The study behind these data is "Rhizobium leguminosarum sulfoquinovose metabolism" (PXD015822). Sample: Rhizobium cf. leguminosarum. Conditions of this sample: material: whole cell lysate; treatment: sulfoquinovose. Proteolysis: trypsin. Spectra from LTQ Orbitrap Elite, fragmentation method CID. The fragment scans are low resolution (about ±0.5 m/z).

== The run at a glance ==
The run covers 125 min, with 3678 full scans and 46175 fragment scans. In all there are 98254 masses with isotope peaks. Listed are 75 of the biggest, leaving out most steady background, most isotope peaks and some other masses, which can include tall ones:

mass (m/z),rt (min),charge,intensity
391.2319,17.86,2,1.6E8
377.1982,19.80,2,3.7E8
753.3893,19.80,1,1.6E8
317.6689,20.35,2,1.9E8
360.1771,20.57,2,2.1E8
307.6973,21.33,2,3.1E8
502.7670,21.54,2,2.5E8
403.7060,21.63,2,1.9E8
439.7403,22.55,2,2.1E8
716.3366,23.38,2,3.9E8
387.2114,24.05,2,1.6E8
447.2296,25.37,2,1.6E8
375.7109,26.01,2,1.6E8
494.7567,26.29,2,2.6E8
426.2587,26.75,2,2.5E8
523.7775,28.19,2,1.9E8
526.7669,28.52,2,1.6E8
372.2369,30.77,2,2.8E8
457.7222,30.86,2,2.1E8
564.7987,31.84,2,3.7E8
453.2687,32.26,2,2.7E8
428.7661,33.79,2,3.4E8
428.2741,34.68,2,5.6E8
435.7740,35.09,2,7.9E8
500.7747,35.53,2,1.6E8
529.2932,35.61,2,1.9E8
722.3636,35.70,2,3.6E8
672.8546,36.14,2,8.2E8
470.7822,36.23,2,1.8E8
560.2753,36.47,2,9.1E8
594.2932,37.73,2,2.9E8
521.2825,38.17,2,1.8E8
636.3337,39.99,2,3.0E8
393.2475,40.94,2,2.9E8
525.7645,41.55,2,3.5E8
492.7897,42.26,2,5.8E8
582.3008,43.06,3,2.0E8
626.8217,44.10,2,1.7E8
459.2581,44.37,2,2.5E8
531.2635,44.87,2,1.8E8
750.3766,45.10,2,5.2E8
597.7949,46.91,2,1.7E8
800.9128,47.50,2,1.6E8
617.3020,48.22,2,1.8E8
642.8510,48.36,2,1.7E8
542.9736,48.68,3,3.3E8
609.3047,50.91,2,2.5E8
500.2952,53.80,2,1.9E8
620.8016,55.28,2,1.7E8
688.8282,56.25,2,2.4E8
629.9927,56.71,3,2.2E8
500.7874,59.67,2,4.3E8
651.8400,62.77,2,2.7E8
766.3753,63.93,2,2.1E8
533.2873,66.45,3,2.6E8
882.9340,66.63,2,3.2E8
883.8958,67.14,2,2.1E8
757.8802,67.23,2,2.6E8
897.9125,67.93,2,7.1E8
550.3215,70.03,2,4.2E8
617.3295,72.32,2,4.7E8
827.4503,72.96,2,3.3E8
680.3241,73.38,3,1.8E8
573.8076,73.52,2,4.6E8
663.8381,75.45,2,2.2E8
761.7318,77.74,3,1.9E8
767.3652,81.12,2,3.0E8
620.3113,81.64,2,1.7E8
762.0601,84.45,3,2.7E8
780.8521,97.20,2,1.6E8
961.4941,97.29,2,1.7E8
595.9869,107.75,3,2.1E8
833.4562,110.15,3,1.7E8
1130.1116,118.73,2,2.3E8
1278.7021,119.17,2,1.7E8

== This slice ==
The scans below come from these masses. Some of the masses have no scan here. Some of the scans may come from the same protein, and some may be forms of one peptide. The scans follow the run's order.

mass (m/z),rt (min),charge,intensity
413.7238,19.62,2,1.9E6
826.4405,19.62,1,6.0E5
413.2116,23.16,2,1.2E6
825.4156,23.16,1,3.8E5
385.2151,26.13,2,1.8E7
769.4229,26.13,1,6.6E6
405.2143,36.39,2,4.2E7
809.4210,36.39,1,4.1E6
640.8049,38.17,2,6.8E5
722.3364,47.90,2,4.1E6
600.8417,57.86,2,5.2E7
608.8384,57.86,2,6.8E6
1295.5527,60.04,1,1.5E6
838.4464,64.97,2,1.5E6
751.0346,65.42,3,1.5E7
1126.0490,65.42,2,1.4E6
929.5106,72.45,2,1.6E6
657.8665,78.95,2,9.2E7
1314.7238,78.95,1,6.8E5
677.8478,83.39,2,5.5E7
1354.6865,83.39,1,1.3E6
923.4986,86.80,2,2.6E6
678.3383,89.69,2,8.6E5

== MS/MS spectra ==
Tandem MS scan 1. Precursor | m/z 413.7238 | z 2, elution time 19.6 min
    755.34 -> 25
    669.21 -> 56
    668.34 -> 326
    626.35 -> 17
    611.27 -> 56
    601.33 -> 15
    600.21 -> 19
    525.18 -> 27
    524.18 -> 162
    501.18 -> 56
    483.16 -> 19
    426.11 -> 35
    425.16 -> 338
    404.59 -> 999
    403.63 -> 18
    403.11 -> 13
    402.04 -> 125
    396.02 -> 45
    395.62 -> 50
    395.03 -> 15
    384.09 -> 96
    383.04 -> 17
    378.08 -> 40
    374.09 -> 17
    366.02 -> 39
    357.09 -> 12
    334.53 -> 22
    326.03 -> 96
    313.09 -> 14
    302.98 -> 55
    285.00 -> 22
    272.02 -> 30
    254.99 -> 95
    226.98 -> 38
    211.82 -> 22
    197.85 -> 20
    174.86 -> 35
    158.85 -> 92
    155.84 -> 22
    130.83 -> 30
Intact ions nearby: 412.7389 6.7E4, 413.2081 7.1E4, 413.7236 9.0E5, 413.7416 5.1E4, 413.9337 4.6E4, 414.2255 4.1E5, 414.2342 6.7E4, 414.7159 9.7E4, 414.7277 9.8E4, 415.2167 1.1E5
Fragment annotation: 404.59: precursor-H2O 2+, 425.16: y4, 668.34: y7, 524.18: y5, 402.04: b5, 384.09: b5-H2O, 326.03: y3, 158.85: b2, 669.21: y7 iso1, 501.18: b6, 611.27: y6, 302.98: b4, 378.08: y8 2+, 226.98: y2, 426.11: y4 iso1, 525.18: y5 iso1, 755.34: y8, 334.53: y7 2+, 155.84: y1, 285.00: b4-H2O, 197.85: b3-H2O, 483.16: b6-H2O, 600.21: b7, 403.11: b5 iso1
Ranked matches:
- ASGSVVVAH [0.99]
Protein: Large ribosomal subunit protein uL10 (rplJ, B5ZYS5, Rhizobium leguminosarum)

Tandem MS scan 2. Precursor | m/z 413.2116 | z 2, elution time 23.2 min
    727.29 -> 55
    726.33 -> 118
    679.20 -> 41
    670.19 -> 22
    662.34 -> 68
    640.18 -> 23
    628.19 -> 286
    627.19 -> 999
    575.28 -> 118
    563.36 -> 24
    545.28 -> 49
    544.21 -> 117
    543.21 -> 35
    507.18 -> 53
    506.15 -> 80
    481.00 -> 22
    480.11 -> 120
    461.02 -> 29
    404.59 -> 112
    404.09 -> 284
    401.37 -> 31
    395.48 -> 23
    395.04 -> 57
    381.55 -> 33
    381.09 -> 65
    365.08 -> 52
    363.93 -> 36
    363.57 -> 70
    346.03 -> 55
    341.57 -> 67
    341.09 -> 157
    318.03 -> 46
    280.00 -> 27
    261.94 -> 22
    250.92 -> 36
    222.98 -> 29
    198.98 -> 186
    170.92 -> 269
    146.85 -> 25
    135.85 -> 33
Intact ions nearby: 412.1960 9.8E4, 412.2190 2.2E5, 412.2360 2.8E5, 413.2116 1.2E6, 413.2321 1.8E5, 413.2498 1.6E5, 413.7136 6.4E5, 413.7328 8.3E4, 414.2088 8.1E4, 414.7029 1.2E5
Fragment annotation: 627.19: y5, 628.19: y5 iso1, 404.09: precursor-H2O 2+, 170.92: a2, 198.98: b2, 480.11: y4, 726.33: y6, 363.57: y6 2+, 346.03: b3, 727.29: y6 iso1, 365.08: y3, 318.03: a3, 679.20: b6, 461.02: b4, 481.00: y4 iso1
Ranked matches:
- VVM(ox)DFAK [0.99]
Protein: Large ribosomal subunit protein uL10 (rplJ, B5ZYS5, Rhizobium leguminosarum)

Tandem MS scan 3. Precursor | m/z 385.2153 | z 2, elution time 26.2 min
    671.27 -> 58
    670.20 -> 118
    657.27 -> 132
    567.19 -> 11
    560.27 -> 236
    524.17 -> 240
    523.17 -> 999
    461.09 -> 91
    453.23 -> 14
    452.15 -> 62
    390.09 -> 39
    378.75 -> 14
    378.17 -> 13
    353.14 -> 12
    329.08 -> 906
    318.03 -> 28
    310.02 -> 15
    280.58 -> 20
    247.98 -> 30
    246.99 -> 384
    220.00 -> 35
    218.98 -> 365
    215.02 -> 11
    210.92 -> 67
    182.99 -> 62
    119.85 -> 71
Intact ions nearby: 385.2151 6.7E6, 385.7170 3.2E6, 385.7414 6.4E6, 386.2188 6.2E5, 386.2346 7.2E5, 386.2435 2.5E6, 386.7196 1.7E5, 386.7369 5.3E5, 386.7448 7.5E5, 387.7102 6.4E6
Fragment annotation: 523.17: y5, 246.99: b2, 218.98: a2, 524.17: y5 iso1, 670.20: y6, 119.85: imm(F), 452.15: y4, 671.27: y6 iso1, 318.03: b3, 453.23: y4 iso1
Ranked matches:
- VFAAYAK [0.90]
Protein: Large ribosomal subunit protein uL10 (rplJ, B5ZYS5, Rhizobium leguminosarum)

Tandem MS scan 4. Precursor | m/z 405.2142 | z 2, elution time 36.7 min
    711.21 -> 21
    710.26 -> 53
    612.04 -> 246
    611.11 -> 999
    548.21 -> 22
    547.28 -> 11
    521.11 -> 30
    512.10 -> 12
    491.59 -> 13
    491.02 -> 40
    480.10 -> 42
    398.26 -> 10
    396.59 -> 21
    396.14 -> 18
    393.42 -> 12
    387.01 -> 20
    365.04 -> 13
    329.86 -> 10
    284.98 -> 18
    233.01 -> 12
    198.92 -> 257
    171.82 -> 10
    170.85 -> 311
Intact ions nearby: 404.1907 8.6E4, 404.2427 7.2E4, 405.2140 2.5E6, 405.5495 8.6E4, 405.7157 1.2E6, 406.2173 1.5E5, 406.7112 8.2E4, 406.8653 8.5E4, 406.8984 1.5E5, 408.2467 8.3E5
Against scan 2, this peptide measures about 15.99 Da lighter. The peaks in common include scan 2's b2, y3 and y4. Moved by the same mass: that scan's y5 to 611.11, y6 to 710.26.
Fragment annotation: 611.11: y5, 170.85: a2, 198.92: b2, 612.04: y5 iso1, 710.26: y6, 480.10: y4, 711.21: y6 iso1, 365.04: y3
Ranked matches:
- VVMDFAK [0.98]
Protein: Large ribosomal subunit protein uL10 (rplJ, B5ZYS5, Rhizobium leguminosarum)

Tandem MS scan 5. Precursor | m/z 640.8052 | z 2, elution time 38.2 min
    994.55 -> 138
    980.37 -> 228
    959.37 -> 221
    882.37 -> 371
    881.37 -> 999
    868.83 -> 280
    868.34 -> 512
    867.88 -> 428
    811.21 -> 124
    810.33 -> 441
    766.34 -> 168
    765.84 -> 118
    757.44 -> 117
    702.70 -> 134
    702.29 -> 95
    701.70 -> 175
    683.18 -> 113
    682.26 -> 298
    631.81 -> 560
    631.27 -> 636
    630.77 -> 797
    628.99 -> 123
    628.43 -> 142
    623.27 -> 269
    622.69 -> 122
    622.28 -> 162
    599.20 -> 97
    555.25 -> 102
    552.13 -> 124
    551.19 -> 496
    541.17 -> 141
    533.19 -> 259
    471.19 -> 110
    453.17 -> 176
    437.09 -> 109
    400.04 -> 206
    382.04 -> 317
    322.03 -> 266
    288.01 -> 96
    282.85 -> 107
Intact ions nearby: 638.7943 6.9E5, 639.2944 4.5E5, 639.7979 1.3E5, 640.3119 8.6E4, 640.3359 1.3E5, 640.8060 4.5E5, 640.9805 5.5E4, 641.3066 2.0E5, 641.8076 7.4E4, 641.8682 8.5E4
Fragment annotation: 881.37: y7, 551.19: y4, 810.33: y6, 882.37: y7 iso1, 682.26: y5, 322.03: y2, 533.19: y4-H2O, 980.37: y8, 959.37: b10, 400.04: b5, 453.17: b6-H2O, 541.17: y9 2+, 811.21: y6 iso1, 552.13: y4 iso1, 683.18: y5 iso1, 471.19: b6, 437.09: y3, 599.20: b7, 702.29: a8
Ranked matches:
- AGATVAQMNDFR [0.99]
Protein: Large ribosomal subunit protein uL10 (rplJ, B5ZYS5, Rhizobium leguminosarum)

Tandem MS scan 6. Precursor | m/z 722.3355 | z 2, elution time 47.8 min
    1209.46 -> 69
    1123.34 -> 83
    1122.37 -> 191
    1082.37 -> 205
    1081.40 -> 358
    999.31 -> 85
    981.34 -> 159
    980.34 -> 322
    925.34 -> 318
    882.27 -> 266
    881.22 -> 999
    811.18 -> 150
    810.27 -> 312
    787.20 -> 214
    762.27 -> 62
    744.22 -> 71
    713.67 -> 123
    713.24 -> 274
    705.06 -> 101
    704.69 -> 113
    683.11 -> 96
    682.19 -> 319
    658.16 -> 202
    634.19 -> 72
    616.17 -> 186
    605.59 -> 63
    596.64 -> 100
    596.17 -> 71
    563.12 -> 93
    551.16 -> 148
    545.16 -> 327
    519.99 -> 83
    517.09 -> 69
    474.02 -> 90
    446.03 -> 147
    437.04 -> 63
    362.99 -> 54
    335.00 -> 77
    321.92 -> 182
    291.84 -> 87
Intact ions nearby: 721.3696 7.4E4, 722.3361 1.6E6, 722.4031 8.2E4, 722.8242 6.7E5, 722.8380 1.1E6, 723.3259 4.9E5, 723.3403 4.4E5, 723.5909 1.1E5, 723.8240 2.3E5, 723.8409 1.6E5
Relative to scan 5, this peptide measures about 163.06 Da heavier. The peaks in common include that scan's y3, y4, y5, y6, y7 and y8. Shifted by that mass: that scan's b5 to 563.12 (b6 here), b6 to 634.19 (b7 here), b7 to 762.27 (b8 here), b10 to 1122.37 (b11 here).
Fragment annotation: 881.22: y7, 1081.40: y9, 545.16: b6-H2O, 980.34: y8, 682.19: y5, 810.27: y6, 713.24: precursor-H2O 2+, 882.27: y7 iso1, 1082.37: y9 iso1, 1122.37: b11, 616.17: b7-H2O, 981.34: y8 iso1, 811.18: y6 iso1, 551.16: y4, 446.03: b5-H2O, 683.11: y5 iso1, 563.12: b6, 1123.34: b11 iso1, 335.00: a4, 634.19: b7, 596.17: y11-H2O 2+, 744.22: b8-H2O, 1209.46: y11, 605.59: y11 2+, 437.04: y3, 762.27: b8, 362.99: b4
Ranked matches:
- YAGATVAQMNDFR [0.99]
Protein: Large ribosomal subunit protein uL10 (rplJ, B5ZYS5, Rhizobium leguminosarum)

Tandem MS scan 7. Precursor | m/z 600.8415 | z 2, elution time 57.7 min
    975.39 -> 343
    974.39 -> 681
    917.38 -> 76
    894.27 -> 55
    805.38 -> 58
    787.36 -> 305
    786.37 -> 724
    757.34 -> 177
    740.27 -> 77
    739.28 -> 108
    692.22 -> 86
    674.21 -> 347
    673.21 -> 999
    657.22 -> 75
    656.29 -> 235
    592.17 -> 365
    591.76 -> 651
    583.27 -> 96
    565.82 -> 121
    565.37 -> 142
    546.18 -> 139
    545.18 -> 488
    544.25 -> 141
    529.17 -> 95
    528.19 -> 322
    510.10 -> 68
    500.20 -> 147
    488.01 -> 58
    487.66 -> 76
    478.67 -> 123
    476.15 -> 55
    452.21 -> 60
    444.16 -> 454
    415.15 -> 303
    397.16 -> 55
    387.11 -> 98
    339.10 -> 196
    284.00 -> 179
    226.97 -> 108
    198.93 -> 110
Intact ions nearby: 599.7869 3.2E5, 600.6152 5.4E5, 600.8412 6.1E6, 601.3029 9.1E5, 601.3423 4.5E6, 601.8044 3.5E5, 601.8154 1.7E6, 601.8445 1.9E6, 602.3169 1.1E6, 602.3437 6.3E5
Fragment annotation: 673.21: y6, 786.37: y7, 974.39: y9, 591.76: precursor-H2O 2+, 545.18: y5, 444.16: y4, 674.21: y6 iso1, 975.39: y9 iso1, 528.19: b5, 787.36: y7 iso1, 415.15: b4, 656.29: b6, 284.00: b3, 757.34: b7, 500.20: a5, 544.25: y10 2+, 546.18: y5 iso1, 478.67: y9-H2O 2+, 198.93: a2, 739.28: b7-H2O, 226.97: b2, 387.11: a4, 529.17: b5 iso1, 917.38: y8, 487.66: y9 2+, 657.22: b6 iso1, 510.10: b5-H2O, 397.16: b4-H2O
Ranked matches:
- LLGMIQTPATR [0.99]
Protein: Large ribosomal subunit protein uL10 (rplJ, B5ZYS5, Rhizobium leguminosarum)

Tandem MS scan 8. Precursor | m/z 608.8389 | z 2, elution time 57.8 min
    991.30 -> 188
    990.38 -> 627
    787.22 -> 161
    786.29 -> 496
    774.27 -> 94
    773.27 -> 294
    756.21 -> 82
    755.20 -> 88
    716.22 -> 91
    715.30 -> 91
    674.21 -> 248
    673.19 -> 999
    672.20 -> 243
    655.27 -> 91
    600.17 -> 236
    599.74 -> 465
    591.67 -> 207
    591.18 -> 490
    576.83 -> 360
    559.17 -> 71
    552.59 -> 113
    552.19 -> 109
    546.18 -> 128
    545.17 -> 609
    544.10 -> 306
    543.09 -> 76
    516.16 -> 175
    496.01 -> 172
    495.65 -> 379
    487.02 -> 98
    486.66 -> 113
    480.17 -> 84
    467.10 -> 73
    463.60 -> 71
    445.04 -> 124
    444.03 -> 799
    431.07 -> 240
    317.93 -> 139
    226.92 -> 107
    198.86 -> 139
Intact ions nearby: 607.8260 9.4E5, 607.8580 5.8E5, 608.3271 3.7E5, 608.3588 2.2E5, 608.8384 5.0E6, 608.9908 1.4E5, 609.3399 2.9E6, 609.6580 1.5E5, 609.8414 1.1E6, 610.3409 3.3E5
Compared with scan 7, the neutral mass is about 15.99 Da heavier. Shared peaks include scan 7's b2, y4, y5, y6 and y7. Moved by the same mass: that scan's b4 to 431.07, b5 to 544.10, b6 to 672.20, b7 to 773.27, y9 to 990.38.
Fragment annotation: 673.19: y6, 444.03: y4, 990.38: y9, 545.17: y5, 786.29: y7, 599.74: precursor-H2O 2+, 495.65: y9 2+, 544.10: b5, 773.27: b7, 674.21: y6 iso1, 672.20: b6, 431.07: b4, 991.30: y9 iso1, 516.16: a5, 787.22: y7 iso1, 546.18: y5 iso1, 445.04: y4 iso1, 552.19: y10 2+, 226.92: b2, 774.27: b7 iso1, 655.27: b6-NH3 or y6-H2O, 755.20: b7-H2O, 543.09: y10-H2O 2+, 467.10: y8 2+
Ranked matches:
- LLGM(ox)IQTPATR [0.99]
Protein: Large ribosomal subunit protein uL10 (rplJ, B5ZYS5, Rhizobium leguminosarum)

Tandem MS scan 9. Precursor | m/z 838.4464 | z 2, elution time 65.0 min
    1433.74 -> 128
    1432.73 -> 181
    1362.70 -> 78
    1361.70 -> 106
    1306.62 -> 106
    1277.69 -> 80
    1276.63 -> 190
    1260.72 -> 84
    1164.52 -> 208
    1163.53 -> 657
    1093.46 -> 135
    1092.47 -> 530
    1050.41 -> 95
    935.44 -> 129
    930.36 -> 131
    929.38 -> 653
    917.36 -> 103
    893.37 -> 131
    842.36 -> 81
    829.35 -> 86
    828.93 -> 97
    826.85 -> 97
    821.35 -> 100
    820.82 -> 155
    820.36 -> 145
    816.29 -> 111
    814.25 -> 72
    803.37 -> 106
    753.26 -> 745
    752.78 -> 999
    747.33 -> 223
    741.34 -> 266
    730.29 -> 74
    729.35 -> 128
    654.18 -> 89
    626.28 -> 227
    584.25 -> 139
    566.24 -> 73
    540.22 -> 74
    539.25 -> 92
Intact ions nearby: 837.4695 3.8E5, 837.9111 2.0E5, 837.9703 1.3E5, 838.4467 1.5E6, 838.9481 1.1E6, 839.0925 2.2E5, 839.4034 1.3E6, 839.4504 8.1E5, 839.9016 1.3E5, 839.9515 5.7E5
Fragment annotation: 1163.53: y11, 929.38: y9, 1092.47: y10, 741.34: y7, 626.28: y6, 747.33: b7, 1164.52: y11 iso1, 1276.63: y12, 1432.73: b14, 584.25: b6, 1093.46: y10 iso1, 930.36: y9 iso1, 935.44: b9, 729.35: b7-H2O, 1433.74: b14 iso1, 816.29: b8-H2O, 1361.70: b13, 917.36: b9-H2O, 1050.41: b10, 829.35: precursor-H2O 2+, 1260.72: b12, 842.36: y8, 1277.69: y12 iso1, 1362.70: b13 iso1, 566.24: b6-H2O
Ranked matches:
- GQTLIAYSTDPITAPK [0.99]
Protein: Large ribosomal subunit protein uL10 (rplJ, B5ZYS5, Rhizobium leguminosarum)

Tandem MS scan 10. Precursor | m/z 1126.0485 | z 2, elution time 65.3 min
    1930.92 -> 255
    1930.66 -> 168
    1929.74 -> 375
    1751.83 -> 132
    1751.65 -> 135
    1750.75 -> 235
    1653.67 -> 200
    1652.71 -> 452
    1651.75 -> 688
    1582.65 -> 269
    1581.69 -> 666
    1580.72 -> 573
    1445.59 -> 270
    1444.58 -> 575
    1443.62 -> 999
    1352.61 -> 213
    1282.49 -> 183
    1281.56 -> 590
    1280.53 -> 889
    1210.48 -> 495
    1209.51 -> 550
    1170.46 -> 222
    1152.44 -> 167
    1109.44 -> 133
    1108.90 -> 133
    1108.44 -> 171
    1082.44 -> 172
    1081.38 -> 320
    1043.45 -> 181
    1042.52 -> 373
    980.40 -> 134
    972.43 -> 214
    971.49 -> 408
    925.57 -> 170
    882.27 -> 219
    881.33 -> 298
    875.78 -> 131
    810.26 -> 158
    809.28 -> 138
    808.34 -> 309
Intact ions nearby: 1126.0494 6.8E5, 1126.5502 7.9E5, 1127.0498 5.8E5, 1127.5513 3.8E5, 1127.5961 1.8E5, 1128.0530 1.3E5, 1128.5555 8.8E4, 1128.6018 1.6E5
Relative to scan 6, the neutral mass is about 807.43 Da heavier. Recurring here: scan 6's y6, y7, y8, y9 and y11. Shifted by that mass: that scan's b4 to 1170.46 (b13 here), b11 to 1929.74 (b20 here).
Fragment annotation: 1443.62: y13, 1280.53: y12, 1651.75: y15, 1581.69: y14 iso1, 1281.56: y12 iso1, 1444.58: y13 iso1, 1580.72: y14, 1209.51: y11, 1210.48: y11 iso1, 1652.71: y15 iso1, 971.49: b10, 1929.74: b20, 1042.52: b11, 1081.38: y9, 808.34: b9, 881.33: y7, 1750.75: y16, 1170.46: b13, 972.43: b10 iso1, 1352.61: b15-H2O, 1043.45: b11 iso1, 1082.44: y9 iso1, 925.57: y17 2+, 1930.66: b20 iso1, 1152.44: y10, 810.26: y6, 809.28: b9 iso1, 1751.65: y16 iso1, 980.40: y8, 875.78: y16 2+
Ranked matches:
- ASGSVVVAHYAGATVAQMNDFR [0.99]
Protein: Large ribosomal subunit protein uL10 (rplJ, B5ZYS5, Rhizobium leguminosarum)

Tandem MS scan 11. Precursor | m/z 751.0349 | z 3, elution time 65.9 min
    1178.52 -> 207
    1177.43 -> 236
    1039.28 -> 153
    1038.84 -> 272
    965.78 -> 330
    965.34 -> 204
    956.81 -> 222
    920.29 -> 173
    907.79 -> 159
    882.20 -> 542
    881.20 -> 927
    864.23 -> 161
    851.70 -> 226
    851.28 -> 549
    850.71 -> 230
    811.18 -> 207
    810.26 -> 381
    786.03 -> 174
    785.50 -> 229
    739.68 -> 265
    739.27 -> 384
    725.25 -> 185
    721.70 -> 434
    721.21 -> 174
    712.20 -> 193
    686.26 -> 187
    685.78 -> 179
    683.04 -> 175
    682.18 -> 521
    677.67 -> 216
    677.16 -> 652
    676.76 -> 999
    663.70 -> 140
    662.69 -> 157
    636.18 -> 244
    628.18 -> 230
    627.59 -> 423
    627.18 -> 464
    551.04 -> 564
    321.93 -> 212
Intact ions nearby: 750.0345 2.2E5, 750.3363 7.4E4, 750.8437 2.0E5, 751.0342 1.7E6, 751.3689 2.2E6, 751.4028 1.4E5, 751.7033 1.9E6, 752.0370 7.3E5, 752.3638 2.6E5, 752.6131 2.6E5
Compared with scan 6, the neutral mass is about 807.43 Da heavier. Shared peaks include scan 6's y4, y5, y6 and y7.
Fragment annotation: 676.76: b15-H2O 2+, 881.20: y7, 551.04: y4, 851.28: b18 2+, 882.20: y7 iso1, 682.18: y5, 627.18: b14-H2O 2+, 721.70: b16 2+, 810.26: y6, 965.78: b20 2+, 1038.84: b21 2+, 636.18: b14 2+, 785.50: b17 2+, 956.81: b20-NH3 2+ or b20-H2O 2+, 321.93: y2, 811.18: y6 iso1, 712.20: b16-H2O 2+, 686.26: b15 2+, 683.04: y5 iso1, 864.23: y7-NH3, 907.79: b19 2+
Ranked matches:
- ASGSVVVAHYAGATVAQMNDFR [0.90]
Protein: Large ribosomal subunit protein uL10 (rplJ, B5ZYS5, Rhizobium leguminosarum)

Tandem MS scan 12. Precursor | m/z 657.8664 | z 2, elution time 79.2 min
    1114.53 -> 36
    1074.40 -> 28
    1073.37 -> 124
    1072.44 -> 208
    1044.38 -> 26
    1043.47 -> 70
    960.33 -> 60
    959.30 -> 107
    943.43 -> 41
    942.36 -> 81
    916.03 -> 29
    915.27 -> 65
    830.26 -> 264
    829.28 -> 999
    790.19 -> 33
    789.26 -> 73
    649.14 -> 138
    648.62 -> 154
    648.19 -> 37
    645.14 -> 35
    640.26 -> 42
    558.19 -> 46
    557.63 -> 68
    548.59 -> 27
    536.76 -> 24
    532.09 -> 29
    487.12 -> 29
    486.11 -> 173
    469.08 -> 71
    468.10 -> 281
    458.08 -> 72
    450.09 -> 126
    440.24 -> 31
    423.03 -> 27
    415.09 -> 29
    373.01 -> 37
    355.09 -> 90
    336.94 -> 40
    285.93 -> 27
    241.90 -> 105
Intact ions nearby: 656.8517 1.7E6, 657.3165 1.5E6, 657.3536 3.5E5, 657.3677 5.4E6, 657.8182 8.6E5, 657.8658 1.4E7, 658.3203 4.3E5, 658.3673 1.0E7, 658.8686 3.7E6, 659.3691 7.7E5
Fragment annotation: 829.28: y7, 468.10: b5-H2O, 830.26: y7 iso1, 486.11: b5, 648.62: precursor-H2O 2+, 355.09: b4-H2O, 942.36: y8, 458.08: a5, 1043.47: y9, 557.63: y10 2+, 943.43: y8 iso1, 373.01: b4, 1114.53: y10, 645.14: y5, 532.09: y4, 487.12: b5 iso1, 415.09: y7 2+, 1044.38: y9 iso1
Ranked matches:
- SLATLPSLDELR [0.99]
Protein: Large ribosomal subunit protein uL10 (rplJ, B5ZYS5, Rhizobium leguminosarum)

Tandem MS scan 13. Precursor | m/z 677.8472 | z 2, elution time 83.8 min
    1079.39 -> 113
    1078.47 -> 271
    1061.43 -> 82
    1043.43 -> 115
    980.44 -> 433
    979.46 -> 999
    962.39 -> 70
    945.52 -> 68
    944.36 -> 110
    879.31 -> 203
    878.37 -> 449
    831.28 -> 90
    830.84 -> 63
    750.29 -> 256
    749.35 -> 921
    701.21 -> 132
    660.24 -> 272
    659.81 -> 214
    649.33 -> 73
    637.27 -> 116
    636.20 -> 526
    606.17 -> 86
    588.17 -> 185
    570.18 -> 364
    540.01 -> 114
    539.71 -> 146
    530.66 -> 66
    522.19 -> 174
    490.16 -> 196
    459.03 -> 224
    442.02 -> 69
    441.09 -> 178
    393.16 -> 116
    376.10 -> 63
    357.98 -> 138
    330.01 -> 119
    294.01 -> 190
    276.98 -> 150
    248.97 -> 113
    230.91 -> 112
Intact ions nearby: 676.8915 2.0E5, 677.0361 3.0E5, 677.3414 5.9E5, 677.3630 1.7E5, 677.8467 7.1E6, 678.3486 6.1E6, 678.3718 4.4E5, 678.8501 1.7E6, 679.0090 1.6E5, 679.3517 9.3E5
Fragment annotation: 979.46: y8, 749.35: y6, 636.20: y5, 878.37: y7, 980.44: y8 iso1, 1078.47: y9, 750.29: y6 iso1, 879.31: y7 iso1, 490.16: y8 2+, 294.01: y2, 588.17: b5-H2O, 522.19: y4, 276.98: b2, 539.71: y9 2+, 701.21: b6-H2O, 393.16: y3, 637.27: y5 iso1, 1043.43: b9-H2O, 1079.39: y9 iso1, 248.97: a2, 944.36: b8-H2O, 606.17: b5, 1061.43: b9, 945.52: b8-H2O iso1, 530.66: y9-H2O 2+
Ranked matches:
- EFVTELNEVFK [0.99]
Protein: Large ribosomal subunit protein uL10 (rplJ, B5ZYS5, Rhizobium leguminosarum)

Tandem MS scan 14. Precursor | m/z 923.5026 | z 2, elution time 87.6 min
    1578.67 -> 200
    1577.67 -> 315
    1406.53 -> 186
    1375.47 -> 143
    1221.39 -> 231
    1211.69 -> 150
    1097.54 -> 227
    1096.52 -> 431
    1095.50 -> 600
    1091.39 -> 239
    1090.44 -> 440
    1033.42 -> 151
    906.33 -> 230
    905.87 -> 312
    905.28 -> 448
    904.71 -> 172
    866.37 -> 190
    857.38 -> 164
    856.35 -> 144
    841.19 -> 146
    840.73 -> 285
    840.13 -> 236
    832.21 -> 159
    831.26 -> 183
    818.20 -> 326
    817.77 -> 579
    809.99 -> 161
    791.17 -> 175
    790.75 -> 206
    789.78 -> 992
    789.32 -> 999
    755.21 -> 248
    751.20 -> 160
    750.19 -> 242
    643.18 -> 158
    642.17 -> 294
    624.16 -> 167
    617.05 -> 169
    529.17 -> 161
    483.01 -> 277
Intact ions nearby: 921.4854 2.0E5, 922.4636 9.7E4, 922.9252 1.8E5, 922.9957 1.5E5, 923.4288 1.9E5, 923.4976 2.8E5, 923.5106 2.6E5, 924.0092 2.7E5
Fragment annotation: 1090.44: y11, 755.21: b8, 1091.39: y11 iso1, 1221.39: y12, 866.37: y18 2+, 1406.53: y15, 831.26: y8, 617.05: y6, 624.16: b7, 857.38: y18-H2O 2+, 809.99: y17 2+, 1033.42: y10
Ranked matches:
- IIVLGGAMGTTTLNADAVK picked at isotope +1 [0.30]
Protein: a variant or close relative of Large ribosomal subunit protein uL10 (rplJ, B5ZYS5, Rhizobium leguminosarum), if the peptide is right

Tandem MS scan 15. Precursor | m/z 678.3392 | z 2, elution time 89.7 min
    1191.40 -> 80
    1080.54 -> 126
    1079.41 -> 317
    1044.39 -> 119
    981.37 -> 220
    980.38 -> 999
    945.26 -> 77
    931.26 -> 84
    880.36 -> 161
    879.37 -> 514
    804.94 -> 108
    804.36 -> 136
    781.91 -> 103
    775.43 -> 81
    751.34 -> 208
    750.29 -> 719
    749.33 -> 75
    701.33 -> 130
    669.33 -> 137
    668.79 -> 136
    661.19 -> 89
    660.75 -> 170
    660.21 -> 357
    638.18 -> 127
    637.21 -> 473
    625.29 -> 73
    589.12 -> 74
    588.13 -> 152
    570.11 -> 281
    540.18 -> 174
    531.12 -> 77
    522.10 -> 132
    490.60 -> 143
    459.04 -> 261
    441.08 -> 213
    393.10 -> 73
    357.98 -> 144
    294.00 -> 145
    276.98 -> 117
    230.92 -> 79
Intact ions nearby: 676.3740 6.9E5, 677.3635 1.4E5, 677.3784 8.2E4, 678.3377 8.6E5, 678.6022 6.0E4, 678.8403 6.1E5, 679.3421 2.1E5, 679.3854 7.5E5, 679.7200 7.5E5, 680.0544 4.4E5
Against scan 13, this peptide measures about 0.98 Da heavier. Shared peaks include that scan's b2, y2, y3, y4, y8 2+ and y9 2+.
Fragment annotation: 980.38: y8, 750.29: y6, 879.37: y7, 637.21: y5, 1079.41: y9, 459.04: b4-H2O, 981.37: y8 iso1, 751.34: y6 iso1, 540.18: y9 2+, 880.36: y7 iso1, 588.13: b5-H2O, 294.00: y2, 357.98: b3-H2O, 490.60: y8 2+, 669.33: precursor-H2O 2+, 522.10: y4, 701.33: b6-H2O, 638.18: y5 iso1, 1080.54: y9 iso1, 1044.39: b9-H2O, 276.98: b2, 1191.40: b10-H2O, 945.26: b8-H2O, 531.12: y9-H2O 2+, 393.10: y3
Ranked matches:
- EFVTELN(deam)EVFK [0.99]
Protein: Large ribosomal subunit protein uL10 (rplJ, B5ZYS5, Rhizobium leguminosarum)

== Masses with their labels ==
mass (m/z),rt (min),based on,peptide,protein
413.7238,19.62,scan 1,ASGSVVVAH,rplJ
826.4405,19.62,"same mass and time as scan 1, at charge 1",ASGSVVVAH,rplJ
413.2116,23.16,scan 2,VVM(ox)DFAK,rplJ
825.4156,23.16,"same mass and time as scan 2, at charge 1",VVM(ox)DFAK,rplJ
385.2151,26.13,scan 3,VFAAYAK,rplJ
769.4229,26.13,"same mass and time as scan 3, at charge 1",VFAAYAK,rplJ
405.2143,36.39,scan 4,VVMDFAK,rplJ
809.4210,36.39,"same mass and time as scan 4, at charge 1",VVMDFAK,rplJ
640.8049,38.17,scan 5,AGATVAQMNDFR,rplJ
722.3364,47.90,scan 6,YAGATVAQMNDFR,rplJ
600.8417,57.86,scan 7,LLGMIQTPATR,rplJ
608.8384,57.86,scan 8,LLGM(ox)IQTPATR,rplJ
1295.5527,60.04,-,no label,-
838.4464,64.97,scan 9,GQTLIAYSTDPITAPK,rplJ
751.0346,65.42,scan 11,ASGSVVVAHYAGATVAQMNDFR,rplJ
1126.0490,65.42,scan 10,ASGSVVVAHYAGATVAQMNDFR,rplJ
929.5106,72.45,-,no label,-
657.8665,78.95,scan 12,SLATLPSLDELR,rplJ
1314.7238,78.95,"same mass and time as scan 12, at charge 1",SLATLPSLDELR,rplJ
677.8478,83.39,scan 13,EFVTELNEVFK,rplJ
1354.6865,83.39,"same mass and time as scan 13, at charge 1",EFVTELNEVFK,rplJ
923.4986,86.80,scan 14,IIVLGGAMGTTTLNADAVK picked at isotope +1 (only a guess),"a variant or close relative of rplJ, if the peptide is right"
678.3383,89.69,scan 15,EFVTELN(deam)EVFK,rplJ

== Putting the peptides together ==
- Scans 1, 2, 3, 4, 5, 6, 7, 8, 9, 10, 11, 12, 13 and 15: 10 peptides of Large ribosomal subunit protein uL10 (rplJ, B5ZYS5, Rhizobium leguminosarum). These scans cover residues 8-40, 76-98, 122-133, 136-146 and 161-167 of its 172 residues. Scan 14 may belong here too.